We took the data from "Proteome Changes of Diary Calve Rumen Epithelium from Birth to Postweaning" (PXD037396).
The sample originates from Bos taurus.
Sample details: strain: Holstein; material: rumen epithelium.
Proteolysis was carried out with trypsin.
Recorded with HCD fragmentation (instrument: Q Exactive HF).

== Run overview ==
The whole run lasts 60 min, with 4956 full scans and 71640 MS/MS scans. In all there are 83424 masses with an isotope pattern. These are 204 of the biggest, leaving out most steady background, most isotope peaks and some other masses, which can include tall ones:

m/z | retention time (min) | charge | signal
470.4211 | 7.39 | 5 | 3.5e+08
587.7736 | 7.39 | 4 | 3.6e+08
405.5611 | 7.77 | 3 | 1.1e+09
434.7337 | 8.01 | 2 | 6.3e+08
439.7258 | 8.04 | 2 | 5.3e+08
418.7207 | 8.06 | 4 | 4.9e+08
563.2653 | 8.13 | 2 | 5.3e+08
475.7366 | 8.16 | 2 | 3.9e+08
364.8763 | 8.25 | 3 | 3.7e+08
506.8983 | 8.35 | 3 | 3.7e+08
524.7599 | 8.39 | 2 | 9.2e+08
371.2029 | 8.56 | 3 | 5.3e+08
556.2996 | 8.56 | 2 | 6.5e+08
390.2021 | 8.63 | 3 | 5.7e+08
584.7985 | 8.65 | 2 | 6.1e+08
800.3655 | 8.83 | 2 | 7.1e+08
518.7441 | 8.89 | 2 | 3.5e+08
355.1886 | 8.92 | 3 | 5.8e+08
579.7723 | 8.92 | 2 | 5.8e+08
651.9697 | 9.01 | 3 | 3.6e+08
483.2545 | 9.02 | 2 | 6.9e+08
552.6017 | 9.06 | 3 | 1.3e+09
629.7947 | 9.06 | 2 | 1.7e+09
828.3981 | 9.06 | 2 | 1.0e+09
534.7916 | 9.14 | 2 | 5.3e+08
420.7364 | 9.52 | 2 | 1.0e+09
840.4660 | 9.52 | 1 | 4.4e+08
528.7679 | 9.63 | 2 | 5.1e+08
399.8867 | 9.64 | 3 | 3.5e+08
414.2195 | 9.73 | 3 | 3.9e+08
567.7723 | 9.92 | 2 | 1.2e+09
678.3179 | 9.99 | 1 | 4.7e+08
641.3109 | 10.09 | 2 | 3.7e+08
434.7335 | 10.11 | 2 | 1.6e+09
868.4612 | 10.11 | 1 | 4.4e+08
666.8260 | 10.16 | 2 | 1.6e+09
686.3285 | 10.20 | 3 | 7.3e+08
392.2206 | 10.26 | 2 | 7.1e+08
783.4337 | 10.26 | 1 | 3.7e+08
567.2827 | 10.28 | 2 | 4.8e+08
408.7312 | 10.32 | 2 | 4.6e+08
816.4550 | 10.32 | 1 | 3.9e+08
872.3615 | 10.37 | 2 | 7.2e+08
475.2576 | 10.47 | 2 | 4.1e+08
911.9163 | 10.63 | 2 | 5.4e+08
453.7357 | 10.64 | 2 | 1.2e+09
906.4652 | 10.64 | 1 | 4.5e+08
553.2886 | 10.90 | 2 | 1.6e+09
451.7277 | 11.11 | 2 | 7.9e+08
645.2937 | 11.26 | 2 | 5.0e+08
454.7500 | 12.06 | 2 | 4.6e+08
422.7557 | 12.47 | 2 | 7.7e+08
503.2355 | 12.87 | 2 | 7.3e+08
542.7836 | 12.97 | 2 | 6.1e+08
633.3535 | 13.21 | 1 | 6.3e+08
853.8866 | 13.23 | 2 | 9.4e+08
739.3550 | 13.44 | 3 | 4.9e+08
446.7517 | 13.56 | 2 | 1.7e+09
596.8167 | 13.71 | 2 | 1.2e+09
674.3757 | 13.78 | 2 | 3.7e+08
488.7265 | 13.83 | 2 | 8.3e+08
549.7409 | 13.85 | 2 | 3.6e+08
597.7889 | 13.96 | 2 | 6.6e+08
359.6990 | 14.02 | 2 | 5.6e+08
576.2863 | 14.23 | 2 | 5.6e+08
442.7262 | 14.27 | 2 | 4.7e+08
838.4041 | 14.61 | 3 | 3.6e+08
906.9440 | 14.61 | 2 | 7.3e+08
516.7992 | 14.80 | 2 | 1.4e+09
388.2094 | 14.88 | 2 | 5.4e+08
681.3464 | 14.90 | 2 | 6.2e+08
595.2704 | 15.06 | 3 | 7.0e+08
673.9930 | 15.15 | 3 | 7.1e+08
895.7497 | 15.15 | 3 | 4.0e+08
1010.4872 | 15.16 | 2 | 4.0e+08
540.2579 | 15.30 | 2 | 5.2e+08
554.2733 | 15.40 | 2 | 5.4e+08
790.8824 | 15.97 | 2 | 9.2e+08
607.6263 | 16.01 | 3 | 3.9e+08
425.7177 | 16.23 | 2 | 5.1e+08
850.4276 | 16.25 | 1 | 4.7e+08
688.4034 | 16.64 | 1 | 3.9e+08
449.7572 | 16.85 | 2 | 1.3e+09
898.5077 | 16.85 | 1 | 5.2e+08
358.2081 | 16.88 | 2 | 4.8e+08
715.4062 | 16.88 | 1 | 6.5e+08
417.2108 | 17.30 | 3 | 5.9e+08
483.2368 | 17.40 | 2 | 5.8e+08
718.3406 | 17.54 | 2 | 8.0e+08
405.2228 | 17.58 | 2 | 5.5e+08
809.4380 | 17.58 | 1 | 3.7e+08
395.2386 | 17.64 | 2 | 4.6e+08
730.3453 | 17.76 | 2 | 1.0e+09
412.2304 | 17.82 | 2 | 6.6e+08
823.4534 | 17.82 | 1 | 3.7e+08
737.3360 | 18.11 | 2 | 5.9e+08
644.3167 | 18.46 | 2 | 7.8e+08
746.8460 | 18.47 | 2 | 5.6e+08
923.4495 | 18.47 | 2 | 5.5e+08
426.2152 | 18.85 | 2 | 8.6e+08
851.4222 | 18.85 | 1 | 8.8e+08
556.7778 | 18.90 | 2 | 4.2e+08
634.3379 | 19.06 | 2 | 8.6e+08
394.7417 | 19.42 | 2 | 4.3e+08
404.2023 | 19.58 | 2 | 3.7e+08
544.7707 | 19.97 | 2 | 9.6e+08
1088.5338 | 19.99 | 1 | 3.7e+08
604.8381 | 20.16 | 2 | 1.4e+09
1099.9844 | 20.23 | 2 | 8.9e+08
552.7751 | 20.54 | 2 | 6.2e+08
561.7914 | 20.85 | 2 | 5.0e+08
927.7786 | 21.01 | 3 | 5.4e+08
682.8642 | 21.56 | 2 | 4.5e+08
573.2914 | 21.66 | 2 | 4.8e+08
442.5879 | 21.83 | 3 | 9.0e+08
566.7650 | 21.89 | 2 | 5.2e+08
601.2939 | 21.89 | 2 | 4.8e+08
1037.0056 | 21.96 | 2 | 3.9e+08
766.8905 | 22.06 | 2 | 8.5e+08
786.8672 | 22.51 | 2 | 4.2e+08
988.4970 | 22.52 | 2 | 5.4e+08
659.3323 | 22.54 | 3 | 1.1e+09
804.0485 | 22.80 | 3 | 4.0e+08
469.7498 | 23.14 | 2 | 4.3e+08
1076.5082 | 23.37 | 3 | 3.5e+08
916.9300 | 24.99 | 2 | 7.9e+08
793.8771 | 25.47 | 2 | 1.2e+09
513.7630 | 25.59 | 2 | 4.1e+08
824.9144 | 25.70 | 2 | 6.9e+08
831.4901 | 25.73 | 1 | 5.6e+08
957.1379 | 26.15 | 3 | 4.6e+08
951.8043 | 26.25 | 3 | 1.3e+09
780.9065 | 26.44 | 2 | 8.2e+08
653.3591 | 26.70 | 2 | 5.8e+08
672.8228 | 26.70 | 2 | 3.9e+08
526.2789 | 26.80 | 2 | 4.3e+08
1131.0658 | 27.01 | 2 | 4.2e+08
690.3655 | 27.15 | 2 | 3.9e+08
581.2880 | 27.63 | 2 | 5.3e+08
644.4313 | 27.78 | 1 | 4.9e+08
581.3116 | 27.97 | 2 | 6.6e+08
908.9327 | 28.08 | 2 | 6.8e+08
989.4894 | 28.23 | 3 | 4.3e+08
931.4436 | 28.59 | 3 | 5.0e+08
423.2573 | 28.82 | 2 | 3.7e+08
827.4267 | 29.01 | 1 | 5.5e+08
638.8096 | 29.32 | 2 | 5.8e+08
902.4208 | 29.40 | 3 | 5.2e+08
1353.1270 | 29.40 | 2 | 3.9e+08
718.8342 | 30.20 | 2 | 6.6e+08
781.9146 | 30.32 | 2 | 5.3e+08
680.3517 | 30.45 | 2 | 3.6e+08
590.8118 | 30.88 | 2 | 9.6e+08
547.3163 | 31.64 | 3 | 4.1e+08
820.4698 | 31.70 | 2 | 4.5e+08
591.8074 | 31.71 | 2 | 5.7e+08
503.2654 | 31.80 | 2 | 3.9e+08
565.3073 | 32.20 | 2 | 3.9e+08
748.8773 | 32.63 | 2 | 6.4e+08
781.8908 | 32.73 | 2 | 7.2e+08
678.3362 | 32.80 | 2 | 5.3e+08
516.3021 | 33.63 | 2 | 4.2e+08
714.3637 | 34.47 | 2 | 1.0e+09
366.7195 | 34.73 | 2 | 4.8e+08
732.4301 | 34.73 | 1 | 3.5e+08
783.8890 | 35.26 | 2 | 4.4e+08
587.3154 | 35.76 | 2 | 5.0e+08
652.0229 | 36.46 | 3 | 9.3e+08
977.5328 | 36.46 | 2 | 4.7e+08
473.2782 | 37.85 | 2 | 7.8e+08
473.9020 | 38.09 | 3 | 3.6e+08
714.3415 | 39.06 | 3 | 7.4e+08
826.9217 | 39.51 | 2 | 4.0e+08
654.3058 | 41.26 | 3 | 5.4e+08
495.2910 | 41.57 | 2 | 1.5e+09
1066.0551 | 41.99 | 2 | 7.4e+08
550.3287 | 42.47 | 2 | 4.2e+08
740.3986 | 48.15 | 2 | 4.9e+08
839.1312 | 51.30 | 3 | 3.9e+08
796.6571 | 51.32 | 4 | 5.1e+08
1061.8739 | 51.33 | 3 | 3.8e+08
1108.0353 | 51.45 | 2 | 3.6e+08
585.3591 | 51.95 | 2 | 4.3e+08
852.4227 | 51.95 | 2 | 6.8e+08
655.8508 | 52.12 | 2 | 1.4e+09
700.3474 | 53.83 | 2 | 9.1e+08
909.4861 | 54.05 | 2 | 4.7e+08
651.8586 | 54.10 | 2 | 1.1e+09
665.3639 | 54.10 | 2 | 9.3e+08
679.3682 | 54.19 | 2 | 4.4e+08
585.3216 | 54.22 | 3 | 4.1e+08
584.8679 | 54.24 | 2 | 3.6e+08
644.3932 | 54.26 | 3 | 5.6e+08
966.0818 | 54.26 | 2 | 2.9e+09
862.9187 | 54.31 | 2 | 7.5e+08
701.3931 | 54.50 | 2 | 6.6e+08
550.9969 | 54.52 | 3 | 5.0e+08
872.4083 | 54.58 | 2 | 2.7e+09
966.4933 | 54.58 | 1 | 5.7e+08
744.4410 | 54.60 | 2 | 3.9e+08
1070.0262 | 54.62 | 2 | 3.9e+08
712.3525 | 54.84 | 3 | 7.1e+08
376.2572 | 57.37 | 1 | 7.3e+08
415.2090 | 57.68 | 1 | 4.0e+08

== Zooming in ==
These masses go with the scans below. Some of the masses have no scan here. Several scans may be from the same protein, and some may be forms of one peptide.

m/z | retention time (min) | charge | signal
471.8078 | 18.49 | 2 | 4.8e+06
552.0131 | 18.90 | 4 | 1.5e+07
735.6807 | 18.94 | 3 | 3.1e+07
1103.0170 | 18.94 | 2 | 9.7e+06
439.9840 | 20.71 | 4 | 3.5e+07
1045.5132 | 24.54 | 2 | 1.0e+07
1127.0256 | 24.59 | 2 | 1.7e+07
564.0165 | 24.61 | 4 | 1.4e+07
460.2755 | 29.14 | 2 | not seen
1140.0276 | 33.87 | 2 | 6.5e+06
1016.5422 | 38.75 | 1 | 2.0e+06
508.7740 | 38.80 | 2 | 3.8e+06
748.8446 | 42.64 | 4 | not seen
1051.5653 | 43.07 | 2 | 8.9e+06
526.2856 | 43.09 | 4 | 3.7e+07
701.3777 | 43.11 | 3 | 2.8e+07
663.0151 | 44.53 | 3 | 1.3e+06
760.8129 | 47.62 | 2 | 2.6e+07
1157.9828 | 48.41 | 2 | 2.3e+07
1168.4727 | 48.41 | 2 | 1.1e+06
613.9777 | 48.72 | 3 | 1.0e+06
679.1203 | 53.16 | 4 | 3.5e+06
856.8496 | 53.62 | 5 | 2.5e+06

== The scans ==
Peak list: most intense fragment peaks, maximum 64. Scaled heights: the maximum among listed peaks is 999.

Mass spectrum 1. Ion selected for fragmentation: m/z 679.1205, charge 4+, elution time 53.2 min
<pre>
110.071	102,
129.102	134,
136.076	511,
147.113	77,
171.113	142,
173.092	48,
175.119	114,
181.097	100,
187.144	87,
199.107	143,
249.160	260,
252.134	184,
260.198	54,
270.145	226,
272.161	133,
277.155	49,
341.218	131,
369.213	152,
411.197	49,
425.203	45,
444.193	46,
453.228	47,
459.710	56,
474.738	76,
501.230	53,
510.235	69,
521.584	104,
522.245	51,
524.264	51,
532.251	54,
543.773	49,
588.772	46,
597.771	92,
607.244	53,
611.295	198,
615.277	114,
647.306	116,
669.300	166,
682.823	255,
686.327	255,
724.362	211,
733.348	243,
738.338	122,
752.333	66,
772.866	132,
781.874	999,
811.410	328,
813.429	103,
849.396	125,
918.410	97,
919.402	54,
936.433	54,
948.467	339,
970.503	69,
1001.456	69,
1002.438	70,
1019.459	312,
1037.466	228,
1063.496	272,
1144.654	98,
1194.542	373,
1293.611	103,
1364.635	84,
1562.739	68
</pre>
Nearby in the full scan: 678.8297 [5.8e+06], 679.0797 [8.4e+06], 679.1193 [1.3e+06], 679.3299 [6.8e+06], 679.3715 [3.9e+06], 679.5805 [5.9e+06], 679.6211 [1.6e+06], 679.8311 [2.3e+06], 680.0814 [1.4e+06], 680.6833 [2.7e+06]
ID: IYSALILHDDEVTVTEDKINALIK (medium)
Interpreted peaks:
- imm H, 110.071
- y1-H2O, 129.102
- imm Y, 136.076
- y1, 147.113
- y3++, 187.144
- a2, 249.160
- y2, 260.198
- b2, 277.155
- y17++, 970.503
- y10, 1144.654

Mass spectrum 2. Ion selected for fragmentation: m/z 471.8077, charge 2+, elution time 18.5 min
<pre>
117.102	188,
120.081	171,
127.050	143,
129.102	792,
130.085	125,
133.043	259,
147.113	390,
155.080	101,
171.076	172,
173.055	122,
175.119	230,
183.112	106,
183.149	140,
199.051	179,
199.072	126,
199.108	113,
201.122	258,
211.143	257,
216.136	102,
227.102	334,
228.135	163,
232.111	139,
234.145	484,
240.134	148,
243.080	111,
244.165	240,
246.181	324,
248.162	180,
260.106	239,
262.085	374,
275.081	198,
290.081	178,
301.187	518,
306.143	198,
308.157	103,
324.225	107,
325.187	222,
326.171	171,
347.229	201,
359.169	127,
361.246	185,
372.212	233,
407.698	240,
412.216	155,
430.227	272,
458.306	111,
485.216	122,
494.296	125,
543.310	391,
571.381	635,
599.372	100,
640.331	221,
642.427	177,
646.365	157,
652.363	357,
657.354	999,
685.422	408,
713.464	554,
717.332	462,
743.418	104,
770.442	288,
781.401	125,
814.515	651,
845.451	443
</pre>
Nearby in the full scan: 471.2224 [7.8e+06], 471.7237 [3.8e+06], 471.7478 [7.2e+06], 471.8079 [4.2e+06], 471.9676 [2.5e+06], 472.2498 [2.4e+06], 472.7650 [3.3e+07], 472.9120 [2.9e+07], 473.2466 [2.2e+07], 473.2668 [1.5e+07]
ID: KTAALVALR (fairly high)
Interpreted peaks:
- y1, 175.119
- b3, 301.187
- y4, 458.306
- y6, 642.427
- y7, 713.464
- y8, 814.515

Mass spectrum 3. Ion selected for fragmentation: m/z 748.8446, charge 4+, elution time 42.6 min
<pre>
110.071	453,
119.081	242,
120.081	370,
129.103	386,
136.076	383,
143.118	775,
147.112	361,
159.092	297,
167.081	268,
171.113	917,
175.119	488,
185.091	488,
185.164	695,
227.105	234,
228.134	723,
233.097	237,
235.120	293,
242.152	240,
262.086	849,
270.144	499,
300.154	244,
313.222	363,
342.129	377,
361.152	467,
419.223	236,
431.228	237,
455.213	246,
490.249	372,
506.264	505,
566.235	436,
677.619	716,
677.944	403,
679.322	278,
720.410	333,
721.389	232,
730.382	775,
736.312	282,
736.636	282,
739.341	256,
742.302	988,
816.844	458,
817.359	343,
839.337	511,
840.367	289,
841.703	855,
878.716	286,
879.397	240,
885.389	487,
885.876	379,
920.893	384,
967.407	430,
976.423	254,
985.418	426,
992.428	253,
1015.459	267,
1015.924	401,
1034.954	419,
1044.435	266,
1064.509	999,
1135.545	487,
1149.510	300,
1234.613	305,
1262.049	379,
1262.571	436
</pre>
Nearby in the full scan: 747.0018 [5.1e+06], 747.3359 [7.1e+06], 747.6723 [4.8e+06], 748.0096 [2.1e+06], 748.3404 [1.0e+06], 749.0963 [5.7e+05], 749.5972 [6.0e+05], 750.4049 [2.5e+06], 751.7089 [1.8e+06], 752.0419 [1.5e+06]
ID: VAGLEPEDLVEAHGTFYTSHC(cam)ISSGC(cam)R (high)
Interpreted peaks:
- imm H, 110.071
- imm F, 120.081
- imm Y, 136.076
- a2, 143.118
- b2, 171.113
- y1, 175.119
- b3, 228.134
- internal AGL, 242.152
- internal GLE, 300.154
- internal PED, 342.129
- internal PEDL, 455.213
- y5, 566.235
- y6, 679.322
- y14++, 816.844
- y7, 839.337
- y22+++, 841.703
- y15++, 885.389
- y16++, 920.893
- y8, 976.423
- y17++, 985.418
- y18++, 1034.954
- y22++, 1262.049
Further peaks fit a co-eluting peptide: TC(cam)VAPDIFAENMK [z=2] - y1 147.112, b2 262.086, b3 361.152, y6 739.341, y9 1064.509, y10 1135.545, y11 1234.613

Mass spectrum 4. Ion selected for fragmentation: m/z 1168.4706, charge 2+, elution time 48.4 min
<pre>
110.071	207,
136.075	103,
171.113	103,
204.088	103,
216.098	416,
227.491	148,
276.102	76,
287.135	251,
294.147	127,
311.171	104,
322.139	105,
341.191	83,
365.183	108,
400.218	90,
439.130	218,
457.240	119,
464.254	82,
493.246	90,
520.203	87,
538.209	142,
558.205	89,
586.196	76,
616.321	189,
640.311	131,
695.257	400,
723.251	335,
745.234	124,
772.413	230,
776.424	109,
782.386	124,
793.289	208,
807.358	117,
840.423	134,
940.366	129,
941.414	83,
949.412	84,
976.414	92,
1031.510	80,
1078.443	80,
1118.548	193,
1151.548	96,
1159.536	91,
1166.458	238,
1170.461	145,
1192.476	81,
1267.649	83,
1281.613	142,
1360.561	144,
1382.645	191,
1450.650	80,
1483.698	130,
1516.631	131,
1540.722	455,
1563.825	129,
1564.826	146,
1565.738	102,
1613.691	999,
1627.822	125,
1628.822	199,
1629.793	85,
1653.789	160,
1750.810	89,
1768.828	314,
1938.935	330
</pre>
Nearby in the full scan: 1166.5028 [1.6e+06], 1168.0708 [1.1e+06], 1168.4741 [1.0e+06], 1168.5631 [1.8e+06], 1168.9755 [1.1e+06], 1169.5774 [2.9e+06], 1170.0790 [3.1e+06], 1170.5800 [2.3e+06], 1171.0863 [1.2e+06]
ID: YC(cam)DFHPGVGHPEFPFSEEY plus a sodium ion in place of a proton (+21.982 Da), site not determined (low)
Interpreted peaks:
- imm H, 110.071
- imm Y, 136.075
- internal PGVG, 311.171
- b3, 439.130
- a4, 558.205
- b4, 586.196
- a5, 695.257
- b5, 723.251
- y6, 793.289
- y14++, 807.358
- y7, 940.366
- y16++, 949.412
- b8, 976.414
- y9, 1166.458
- b10, 1170.461
- y11, 1360.561
- y13, 1516.631
- y14, 1613.691

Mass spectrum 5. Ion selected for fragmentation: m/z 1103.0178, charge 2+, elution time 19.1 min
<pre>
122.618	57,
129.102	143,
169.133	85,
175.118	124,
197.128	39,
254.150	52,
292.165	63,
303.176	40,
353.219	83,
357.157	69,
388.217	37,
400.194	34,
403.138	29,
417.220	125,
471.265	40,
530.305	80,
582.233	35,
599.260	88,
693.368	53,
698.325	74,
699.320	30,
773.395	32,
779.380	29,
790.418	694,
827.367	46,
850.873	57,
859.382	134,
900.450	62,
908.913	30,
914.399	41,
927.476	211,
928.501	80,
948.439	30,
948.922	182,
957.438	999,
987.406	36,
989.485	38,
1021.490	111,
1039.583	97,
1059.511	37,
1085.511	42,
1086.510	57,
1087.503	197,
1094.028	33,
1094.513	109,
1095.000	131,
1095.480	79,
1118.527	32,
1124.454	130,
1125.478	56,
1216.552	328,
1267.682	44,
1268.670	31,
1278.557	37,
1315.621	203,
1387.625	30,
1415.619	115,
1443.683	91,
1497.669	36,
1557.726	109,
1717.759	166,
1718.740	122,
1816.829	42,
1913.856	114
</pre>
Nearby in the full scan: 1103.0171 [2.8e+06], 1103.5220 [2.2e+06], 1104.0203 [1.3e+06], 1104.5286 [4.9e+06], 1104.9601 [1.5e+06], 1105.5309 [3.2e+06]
ID: YKPVC(cam)NQVEC(cam)HPYLNQR (high)
Interpreted peaks:
- internal PV-CO, 169.133
- y1, 175.118
- internal PV, 197.128
- b2, 292.165
- y2, 303.176
- internal PVC(cam), 357.157
- y3-NH3, 400.194
- internal C(cam)NQ, 403.138
- y3, 417.220
- b4-NH3, 471.265
- y4, 530.305
- internal PVC(cam)NQ, 599.260
- y5, 693.368
- internal PVC(cam)NQV, 698.325
- y6-NH3, 773.395
- y6, 790.418
- y13-NH3++, 850.873
- y13++, 859.382
- y14++, 908.913
- y7, 927.476
- y15-H2O++, 948.439
- y15-NH3++, 948.922
- y15++, 957.438
- b8, 989.485
- y16++, 1021.490
- y8, 1087.503
- parent-H2O++, 1094.028
- parent-NH3++, 1094.513
- b9, 1118.527
- y9, 1216.552
- b10, 1278.557
- y10, 1315.621
- a11, 1387.625
- b11, 1415.619
- y11, 1443.683
- y12, 1557.726
- y13, 1717.759
- y14, 1816.829
- y15, 1913.856

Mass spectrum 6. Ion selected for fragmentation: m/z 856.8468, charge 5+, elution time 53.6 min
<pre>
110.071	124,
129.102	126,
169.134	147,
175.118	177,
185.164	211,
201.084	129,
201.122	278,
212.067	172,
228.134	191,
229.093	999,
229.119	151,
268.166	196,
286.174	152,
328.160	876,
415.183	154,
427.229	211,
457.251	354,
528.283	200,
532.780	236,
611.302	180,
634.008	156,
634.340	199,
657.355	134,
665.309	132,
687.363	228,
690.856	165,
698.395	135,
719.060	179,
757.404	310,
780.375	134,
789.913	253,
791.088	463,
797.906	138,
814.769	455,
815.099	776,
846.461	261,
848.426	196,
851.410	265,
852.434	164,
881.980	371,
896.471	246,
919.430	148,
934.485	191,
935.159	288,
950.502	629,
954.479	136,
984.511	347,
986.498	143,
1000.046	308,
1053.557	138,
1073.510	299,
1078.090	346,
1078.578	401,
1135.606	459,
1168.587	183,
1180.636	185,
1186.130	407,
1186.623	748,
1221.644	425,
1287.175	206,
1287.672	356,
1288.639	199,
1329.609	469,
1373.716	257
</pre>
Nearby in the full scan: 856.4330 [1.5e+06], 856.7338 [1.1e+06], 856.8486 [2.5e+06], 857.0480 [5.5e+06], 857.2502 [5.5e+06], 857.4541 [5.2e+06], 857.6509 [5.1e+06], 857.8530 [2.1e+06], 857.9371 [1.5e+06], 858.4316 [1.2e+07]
ID: NNVVSVNKEPVAEVDIMATN(deam)GVVHAISSVLQPPANRPQER (fairly high)
Interpreted peaks:
- imm H, 110.071
- y1, 175.118
- internal IS, 201.122
- b2-NH3, 212.067
- b2, 229.093
- internal EV, 229.119
- internal PVA, 268.166
- internal VVS, 286.174
- b3, 328.160
- internal AEVD, 415.183
- b4, 427.229
- y9++, 532.780
- internal PVAEVD, 611.302
- y17+++, 634.008
- y17+++ isotope, 634.340
- b13++, 690.856
- y20+++, 719.060
- y21+++, 757.404
- y14++, 789.913
- y22+++, 791.088
- b15++, 797.906
- y23+++, 814.769
- y23+++ isotope, 815.099
- y15++, 846.461
- y7-H2O, 852.434
- y16++, 881.980
- y26+++, 934.485
- y17++, 950.502
- b9, 984.511
- y18++, 1000.046
- y20++, 1078.090
- y21++, 1135.606
- b11, 1180.636
- y22++, 1186.130
- y22++ isotope, 1186.623
- y23++, 1221.644
- y24++, 1287.175
- y11-H2O, 1287.672

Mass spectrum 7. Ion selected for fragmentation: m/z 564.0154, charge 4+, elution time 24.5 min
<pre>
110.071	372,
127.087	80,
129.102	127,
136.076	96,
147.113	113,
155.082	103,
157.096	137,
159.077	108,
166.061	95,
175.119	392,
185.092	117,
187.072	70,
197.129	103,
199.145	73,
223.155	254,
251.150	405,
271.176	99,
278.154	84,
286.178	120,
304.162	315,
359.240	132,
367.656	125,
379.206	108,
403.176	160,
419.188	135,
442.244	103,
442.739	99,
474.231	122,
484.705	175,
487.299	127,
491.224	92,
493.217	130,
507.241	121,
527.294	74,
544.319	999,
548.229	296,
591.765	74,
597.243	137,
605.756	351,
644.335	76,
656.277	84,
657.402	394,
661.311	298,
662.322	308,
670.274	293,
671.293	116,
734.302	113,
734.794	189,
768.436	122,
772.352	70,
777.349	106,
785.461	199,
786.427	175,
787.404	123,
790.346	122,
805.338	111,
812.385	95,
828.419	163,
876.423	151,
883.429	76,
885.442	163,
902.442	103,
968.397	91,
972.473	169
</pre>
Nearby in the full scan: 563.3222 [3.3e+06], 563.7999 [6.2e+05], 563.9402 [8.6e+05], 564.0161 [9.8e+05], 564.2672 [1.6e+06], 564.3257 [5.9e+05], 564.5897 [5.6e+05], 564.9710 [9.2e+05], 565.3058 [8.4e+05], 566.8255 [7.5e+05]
ID: HIDC(cam)AHAYQNEEQIGQAIR (high)
Interpreted peaks:
- imm H, 110.071
- imm Y, 136.076
- y1, 175.119
- a2, 223.155
- b2, 251.150
- y2-NH3, 271.176
- y3, 359.240
- b6++, 367.656
- b7++, 403.176
- b8++, 484.705
- y4, 487.299
- y5-NH3, 527.294
- y5, 544.319
- b5, 597.243
- b10++, 605.756
- y6, 657.402
- b11++, 670.274
- b6, 734.302
- b12++, 734.794
- y7-NH3, 768.436
- a7, 777.349
- y7, 785.461
- b7, 805.338
- b8, 968.397

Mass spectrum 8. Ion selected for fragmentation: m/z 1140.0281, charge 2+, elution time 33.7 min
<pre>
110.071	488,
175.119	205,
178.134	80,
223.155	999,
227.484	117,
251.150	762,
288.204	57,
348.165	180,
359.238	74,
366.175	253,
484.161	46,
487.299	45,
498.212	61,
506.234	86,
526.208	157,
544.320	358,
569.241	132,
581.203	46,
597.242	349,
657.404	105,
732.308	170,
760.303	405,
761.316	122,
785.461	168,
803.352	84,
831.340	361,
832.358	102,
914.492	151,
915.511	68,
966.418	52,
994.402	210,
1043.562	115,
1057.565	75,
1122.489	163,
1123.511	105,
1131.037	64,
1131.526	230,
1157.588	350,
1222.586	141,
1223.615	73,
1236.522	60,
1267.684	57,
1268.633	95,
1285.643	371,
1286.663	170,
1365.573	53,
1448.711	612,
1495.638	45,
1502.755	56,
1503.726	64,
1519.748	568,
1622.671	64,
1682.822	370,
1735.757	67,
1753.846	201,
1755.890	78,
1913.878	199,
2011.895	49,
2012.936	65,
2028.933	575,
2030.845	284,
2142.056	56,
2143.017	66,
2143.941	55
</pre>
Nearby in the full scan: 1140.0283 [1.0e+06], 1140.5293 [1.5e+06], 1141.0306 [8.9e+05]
ID: unassigned

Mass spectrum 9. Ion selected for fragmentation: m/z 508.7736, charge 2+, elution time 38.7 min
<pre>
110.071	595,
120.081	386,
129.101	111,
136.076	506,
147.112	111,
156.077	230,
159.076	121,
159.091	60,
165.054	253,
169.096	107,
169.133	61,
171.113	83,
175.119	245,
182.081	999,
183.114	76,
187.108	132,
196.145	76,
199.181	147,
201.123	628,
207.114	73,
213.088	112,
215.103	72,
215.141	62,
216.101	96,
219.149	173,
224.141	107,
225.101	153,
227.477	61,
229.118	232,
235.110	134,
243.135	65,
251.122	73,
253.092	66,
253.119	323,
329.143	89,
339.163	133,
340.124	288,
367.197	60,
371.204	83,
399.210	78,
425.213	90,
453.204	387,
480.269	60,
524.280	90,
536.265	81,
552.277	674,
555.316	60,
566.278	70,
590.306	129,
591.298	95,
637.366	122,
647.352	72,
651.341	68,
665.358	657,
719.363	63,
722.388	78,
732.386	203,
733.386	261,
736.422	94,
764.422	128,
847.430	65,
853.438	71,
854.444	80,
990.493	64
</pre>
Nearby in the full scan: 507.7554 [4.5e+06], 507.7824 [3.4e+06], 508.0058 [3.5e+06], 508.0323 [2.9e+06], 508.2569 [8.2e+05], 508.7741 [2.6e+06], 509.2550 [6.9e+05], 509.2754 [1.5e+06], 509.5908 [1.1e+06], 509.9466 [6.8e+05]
ID: SHDIVLVAY (high)
Interpreted peaks:
- imm H, 110.071
- imm Y, 136.076
- internal VA, 171.113
- y1, 182.081
- internal DI-CO, 201.123
- b2, 225.101
- internal DI, 229.118
- internal HD, 253.092
- y2, 253.119
- b3, 340.124
- a4, 425.213
- b4, 453.204
- a5, 524.280
- b5, 552.277
- a6, 637.366
- b6-H2O, 647.352
- b6, 665.358
- b7, 764.422

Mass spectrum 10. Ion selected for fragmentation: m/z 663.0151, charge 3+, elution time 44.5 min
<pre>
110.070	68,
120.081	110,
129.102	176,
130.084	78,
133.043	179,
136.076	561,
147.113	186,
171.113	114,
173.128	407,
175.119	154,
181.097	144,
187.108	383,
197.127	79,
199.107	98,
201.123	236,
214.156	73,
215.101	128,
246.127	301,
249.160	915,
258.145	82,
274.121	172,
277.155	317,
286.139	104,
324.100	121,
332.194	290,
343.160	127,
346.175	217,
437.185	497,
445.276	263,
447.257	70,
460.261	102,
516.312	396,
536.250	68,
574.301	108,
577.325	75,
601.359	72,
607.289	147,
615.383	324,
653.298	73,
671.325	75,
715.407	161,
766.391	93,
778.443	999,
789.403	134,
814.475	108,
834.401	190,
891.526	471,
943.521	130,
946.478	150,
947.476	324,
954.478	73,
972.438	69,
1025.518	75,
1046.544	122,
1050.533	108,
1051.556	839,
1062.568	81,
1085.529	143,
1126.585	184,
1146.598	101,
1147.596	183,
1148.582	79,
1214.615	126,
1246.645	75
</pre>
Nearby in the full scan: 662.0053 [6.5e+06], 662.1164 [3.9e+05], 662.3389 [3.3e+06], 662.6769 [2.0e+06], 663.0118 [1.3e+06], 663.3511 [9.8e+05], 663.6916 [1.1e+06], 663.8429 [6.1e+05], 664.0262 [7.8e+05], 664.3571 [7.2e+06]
ID: not identified

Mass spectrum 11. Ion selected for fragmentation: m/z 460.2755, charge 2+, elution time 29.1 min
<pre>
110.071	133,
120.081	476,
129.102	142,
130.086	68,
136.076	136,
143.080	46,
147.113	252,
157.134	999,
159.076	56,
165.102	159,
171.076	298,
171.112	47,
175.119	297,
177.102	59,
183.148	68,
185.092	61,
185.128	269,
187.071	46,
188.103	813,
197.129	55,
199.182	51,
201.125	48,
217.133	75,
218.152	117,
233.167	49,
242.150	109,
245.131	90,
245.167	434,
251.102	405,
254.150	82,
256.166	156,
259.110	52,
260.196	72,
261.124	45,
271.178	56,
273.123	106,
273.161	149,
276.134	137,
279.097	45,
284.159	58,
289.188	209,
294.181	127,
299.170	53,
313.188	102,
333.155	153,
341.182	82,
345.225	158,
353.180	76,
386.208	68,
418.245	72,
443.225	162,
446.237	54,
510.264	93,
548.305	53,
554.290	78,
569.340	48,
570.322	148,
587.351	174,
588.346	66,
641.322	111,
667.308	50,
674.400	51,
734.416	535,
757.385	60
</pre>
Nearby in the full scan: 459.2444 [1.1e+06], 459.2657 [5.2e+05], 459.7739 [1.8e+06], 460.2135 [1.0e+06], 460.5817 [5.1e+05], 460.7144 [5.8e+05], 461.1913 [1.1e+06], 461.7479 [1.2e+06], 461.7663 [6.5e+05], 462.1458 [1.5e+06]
ID: AIFQGIAAK isolated at M+1 (medium)
Interpreted peaks:
- imm F, 120.081
- y1-H2O, 129.102
- y1-NH3, 130.086
- y1, 147.113
- a2, 157.134
- b2, 185.128
- y2-NH3, 201.125
- y2, 218.152
- internal GIA, 242.150
- internal IAA, 256.166
- y3-H2O, 271.178
- y3, 289.188
- y6++, 294.181
- internal QGI, 299.170
- internal GIAA, 313.188
- internal FQG, 333.155
- b4-NH3, 443.225
- internal IFQG, 446.237
- y6-NH3, 570.322
- y6, 587.351
- y7, 734.416

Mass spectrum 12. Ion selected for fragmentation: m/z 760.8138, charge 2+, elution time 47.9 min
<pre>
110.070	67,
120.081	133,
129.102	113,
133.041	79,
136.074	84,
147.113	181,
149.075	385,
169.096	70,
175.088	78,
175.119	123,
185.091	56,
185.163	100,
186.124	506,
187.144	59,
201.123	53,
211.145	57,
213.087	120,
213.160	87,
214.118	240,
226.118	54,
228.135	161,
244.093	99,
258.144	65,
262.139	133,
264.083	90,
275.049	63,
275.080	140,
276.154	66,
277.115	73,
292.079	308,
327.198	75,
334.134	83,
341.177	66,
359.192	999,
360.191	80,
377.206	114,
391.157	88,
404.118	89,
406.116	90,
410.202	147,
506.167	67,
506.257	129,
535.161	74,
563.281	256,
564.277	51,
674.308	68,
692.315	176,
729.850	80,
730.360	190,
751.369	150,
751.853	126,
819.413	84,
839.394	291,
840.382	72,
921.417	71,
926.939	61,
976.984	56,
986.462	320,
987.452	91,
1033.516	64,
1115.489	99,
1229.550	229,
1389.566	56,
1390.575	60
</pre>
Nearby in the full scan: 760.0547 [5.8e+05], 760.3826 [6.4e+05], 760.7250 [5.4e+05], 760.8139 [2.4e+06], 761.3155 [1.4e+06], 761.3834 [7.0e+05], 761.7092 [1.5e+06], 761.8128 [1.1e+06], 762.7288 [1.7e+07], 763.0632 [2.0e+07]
ID: MC(cam)NEFFEGFPDK (high)
Interpreted peaks:
- imm F, 120.081
- y1-H2O, 129.102
- imm C(cam), 133.041
- y1, 147.113
- internal PD-CO, 185.091
- internal PD, 213.087
- internal NE, 244.093
- y2, 262.139
- a2, 264.083
- internal C(cam)N, 275.080
- internal EF, 277.115
- b2, 292.079
- y3-H2O, 341.177
- y3, 359.192
- internal NEF, 391.157
- b3, 406.116
- y4, 506.257
- b4, 535.161
- y5, 563.281
- y6-H2O, 674.308
- y6, 692.315
- y7, 839.394
- y8, 986.462
- y9, 1115.489
- y10, 1229.550
- y11, 1389.566
- y11 isotope, 1390.575

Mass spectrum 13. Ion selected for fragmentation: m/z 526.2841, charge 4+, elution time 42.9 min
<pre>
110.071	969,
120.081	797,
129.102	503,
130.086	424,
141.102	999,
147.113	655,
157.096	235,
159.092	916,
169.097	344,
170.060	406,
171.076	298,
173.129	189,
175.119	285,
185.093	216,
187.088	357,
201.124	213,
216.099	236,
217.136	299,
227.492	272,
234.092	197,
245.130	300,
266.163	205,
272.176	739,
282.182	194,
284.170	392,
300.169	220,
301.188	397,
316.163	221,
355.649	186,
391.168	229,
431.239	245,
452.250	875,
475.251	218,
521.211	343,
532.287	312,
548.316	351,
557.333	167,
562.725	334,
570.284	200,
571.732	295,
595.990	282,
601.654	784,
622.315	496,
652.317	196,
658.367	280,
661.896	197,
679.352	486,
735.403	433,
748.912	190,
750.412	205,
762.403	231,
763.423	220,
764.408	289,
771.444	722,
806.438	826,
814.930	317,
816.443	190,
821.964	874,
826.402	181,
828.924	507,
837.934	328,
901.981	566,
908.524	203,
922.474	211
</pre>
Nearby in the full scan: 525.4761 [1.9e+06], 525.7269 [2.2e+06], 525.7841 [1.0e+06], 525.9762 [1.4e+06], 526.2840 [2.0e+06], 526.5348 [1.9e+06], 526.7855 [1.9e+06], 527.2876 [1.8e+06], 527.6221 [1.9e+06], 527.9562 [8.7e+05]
ID: LWC(cam)TSFRPELVRPALEK (fairly high)
Interpreted peaks:
- imm F, 120.081
- y1-H2O, 129.102
- y1-NH3, 130.086
- y1, 147.113
- imm W, 159.092
- a2, 272.176
- internal PAL, 282.182
- b2, 300.169
- y14+++, 548.316
- y5, 557.333
- y15+++, 601.654
- b12-H2O++, 764.408
- y13++, 771.444
- y14++, 821.964
- y15++, 901.981

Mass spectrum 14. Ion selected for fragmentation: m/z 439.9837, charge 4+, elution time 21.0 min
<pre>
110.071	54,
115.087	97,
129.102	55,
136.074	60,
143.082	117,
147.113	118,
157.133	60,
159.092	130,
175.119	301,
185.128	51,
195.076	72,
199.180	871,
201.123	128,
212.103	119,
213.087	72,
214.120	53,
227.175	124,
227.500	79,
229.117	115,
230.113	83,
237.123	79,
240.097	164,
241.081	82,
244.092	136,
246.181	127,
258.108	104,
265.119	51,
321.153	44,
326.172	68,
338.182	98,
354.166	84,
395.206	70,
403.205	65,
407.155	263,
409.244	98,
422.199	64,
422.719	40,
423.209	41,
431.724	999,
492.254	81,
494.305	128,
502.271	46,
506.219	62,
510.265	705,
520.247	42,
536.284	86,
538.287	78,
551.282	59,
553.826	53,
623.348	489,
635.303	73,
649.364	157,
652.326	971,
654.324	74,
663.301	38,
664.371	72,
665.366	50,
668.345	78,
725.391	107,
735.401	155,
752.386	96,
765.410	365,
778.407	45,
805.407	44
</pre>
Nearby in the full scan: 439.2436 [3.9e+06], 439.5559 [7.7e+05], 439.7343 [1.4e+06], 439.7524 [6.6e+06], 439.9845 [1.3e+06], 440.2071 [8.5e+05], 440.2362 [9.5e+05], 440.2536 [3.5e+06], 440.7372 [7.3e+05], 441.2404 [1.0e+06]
ID: unknown

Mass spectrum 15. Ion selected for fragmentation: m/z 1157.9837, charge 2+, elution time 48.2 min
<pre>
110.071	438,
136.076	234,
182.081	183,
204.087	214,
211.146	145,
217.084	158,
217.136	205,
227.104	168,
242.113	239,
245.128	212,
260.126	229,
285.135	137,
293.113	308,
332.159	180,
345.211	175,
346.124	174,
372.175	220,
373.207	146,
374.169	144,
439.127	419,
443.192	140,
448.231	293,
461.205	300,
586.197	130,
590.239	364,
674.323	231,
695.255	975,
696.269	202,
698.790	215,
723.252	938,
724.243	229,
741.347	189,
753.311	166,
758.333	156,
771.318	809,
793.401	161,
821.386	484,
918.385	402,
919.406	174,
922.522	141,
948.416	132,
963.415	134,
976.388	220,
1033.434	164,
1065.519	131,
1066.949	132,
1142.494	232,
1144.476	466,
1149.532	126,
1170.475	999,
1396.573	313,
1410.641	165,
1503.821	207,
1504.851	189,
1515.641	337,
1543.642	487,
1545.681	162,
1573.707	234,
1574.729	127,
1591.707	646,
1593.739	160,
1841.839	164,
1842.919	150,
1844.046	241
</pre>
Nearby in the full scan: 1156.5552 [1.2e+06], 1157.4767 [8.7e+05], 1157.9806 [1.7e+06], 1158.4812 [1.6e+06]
ID: YC(cam)DFHPGVGHPEFPFSEEY isolated at M+1 (high)
Interpreted peaks:
- imm H, 110.071
- imm Y, 136.076
- y1, 182.081
- internal FP-CO, 217.136
- internal PE, 227.104
- internal FP, 245.128
- internal FH, 285.135
- y2-H2O, 293.113
- internal PFS, 332.159
- internal SEE, 346.124
- internal PEF, 374.169
- b3, 439.127
- internal PGVGH, 448.231
- internal PFSE, 461.205
- b4, 586.197
- a5, 695.255
- b12++, 698.790
- b5, 723.252
- y6-H2O, 753.311
- y6, 771.318
- y7, 918.385
- b8, 976.388
- b18++, 1066.949
- y9, 1144.476
- b10, 1170.475
- b12, 1396.573
- a13, 1515.641
- b13, 1543.642
- y14-H2O, 1573.707
- y14, 1591.707

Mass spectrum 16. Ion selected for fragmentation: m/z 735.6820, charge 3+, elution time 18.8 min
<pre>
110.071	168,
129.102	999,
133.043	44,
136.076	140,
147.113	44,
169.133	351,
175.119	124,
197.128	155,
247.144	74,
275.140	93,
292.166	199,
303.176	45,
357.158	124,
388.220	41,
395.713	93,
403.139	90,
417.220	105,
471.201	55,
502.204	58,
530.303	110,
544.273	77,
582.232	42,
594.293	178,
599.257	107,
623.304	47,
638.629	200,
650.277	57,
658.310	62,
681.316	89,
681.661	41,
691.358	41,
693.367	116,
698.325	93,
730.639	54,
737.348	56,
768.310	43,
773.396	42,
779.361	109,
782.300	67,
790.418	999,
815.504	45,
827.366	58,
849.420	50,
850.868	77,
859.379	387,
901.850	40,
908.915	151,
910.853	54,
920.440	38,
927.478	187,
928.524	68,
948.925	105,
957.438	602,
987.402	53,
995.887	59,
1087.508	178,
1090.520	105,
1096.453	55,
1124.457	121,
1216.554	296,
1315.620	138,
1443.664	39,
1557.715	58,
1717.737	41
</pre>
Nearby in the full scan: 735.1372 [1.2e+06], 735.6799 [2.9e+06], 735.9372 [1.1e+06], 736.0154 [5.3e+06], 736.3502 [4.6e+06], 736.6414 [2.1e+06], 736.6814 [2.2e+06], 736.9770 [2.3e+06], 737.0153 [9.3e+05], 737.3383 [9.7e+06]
Same neutral mass as scan 5, at another charge and at about the same time. Shared peaks include that scan's y9, y10, y11, y12, y13, y13++, y14++ and y15++.
ID: YKPVC(cam)NQVEC(cam)HPYLNQR (high)
Interpreted peaks:
- imm H, 110.071
- imm C(cam), 133.043
- imm Y, 136.076
- internal PV-CO, 169.133
- y1, 175.119
- internal PV, 197.128
- b2-NH3, 275.140
- b2, 292.166
- y2, 303.176
- internal PVC(cam), 357.158
- y6++, 395.713
- internal C(cam)NQ, 403.139
- y3, 417.220
- internal PVC(cam)N, 471.201
- internal VC(cam)NQ, 502.204
- y4, 530.303
- internal PVC(cam)NQ, 599.257
- y15+++, 638.629
- y10++, 658.310
- y5, 693.367
- internal PVC(cam)NQV, 698.325
- y6-NH3, 773.396
- y12++, 779.361
- y6, 790.418
- y13-NH3++, 850.868
- y13++, 859.379
- y14++, 908.915
- y7, 927.478
- y15-NH3++, 948.925
- y15++, 957.438
- y8, 1087.508
- y9, 1216.554
- y10, 1315.620
- y11, 1443.664
- y12, 1557.715
- y13, 1717.737

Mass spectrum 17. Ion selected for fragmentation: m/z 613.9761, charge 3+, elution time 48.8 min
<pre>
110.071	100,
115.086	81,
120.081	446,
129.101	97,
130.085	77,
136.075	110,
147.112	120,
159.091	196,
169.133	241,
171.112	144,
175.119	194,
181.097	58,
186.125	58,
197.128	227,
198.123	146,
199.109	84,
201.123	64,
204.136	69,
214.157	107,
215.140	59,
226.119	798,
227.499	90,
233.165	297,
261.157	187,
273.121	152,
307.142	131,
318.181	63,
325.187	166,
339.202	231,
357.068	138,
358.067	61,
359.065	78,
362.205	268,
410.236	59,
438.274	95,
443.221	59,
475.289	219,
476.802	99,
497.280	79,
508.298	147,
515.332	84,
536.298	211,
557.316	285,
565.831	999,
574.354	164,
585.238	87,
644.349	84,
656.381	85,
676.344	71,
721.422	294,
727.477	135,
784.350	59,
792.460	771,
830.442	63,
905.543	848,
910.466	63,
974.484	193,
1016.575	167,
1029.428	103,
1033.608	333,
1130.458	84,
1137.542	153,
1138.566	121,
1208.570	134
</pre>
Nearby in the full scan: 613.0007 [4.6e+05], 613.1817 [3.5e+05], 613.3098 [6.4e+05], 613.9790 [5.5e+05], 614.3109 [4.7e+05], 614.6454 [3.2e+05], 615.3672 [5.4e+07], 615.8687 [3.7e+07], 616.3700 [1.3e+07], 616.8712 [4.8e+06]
ID: FLTGNVAYGSWFNHVK (high)
Interpreted peaks:
- imm H, 110.071
- imm F, 120.081
- y1-H2O, 129.101
- y1-NH3, 130.085
- imm Y, 136.075
- y1, 147.112
- imm W, 159.091
- a2, 233.165
- b2, 261.157
- internal TGN, 273.121
- b3, 362.205
- y4, 497.280
- y5, 644.349
- y6, 830.442
- y8, 974.484
- y9, 1137.542
- y10, 1208.570

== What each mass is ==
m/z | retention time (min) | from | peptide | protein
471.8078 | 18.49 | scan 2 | KTAALVALR | Aldo-keto reductase family 1 member C4 (G3X7D7)
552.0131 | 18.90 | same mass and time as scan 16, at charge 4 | YKPVC(cam)NQVEC(cam)HPYLNQR | Aldo-keto reductase family 1 member C4 (G3X7D7)
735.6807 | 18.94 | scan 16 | YKPVC(cam)NQVEC(cam)HPYLNQR | Aldo-keto reductase family 1 member C4 (G3X7D7)
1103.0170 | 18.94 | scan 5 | YKPVC(cam)NQVEC(cam)HPYLNQR | Aldo-keto reductase family 1 member C4 (G3X7D7)
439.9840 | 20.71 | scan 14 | unknown | -
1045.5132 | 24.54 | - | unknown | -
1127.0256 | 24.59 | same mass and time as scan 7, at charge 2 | HIDC(cam)AHAYQNEEQIGQAIR | Aldo-keto reductase family 1 member C4 (G3X7D7)
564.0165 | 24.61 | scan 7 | HIDC(cam)AHAYQNEEQIGQAIR | Aldo-keto reductase family 1 member C4 (G3X7D7)
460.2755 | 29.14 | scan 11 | AIFQGIAAK isolated at M+1 (uncertain) | PGD, if the peptide is right
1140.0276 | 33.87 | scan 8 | unknown | -
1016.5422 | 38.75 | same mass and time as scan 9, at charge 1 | SHDIVLVAY | Aldo-keto reductase family 1 member C4 (G3X7D7)
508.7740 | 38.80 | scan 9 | SHDIVLVAY | Aldo-keto reductase family 1 member C4 (G3X7D7)
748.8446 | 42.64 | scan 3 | VAGLEPEDLVEAHGTFYTSHC(cam)ISSGC(cam)R | SIRT2
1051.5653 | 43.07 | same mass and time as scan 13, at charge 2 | LWC(cam)TSFRPELVRPALEK | Aldo-keto reductase family 1 member C4 (G3X7D7)
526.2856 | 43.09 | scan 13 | LWC(cam)TSFRPELVRPALEK | Aldo-keto reductase family 1 member C4 (G3X7D7)
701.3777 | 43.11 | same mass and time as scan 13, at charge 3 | LWC(cam)TSFRPELVRPALEK | Aldo-keto reductase family 1 member C4 (G3X7D7)
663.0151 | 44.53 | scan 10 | unknown | -
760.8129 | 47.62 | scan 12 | MC(cam)NEFFEGFPDK | S100A4
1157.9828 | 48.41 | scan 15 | YC(cam)DFHPGVGHPEFPFSEEY isolated at M+1 | Aldo-keto reductase family 1 member C4 (G3X7D7)
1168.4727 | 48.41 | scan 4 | YC(cam)DFHPGVGHPEFPFSEEY, carrying a sodium ion in place of a proton (+21.982 Da) at an undetermined site (only a guess) | Aldo-keto reductase family 1 member C4 (G3X7D7), if the peptide is right
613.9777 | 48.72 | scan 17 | FLTGNVAYGSWFNHVK | SULT1B1
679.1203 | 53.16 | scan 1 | IYSALILHDDEVTVTEDKINALIK (uncertain) | RPLP1, if the peptide is right
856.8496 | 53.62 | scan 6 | NNVVSVNKEPVAEVDIMATN(deam)GVVHAISSVLQPPANRPQER | TGFBI

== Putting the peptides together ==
- Scans 2, 5, 7, 9, 13, 15 and 16: 6 peptides of Aldo-keto reductase family 1 member C4 (LOC782061, G3X7D7). These scans cover residues 68-86, 105-121, 204-220, 228-236, 270-278 and 325-343 of its 343 residues. Scan 4 may belong here too.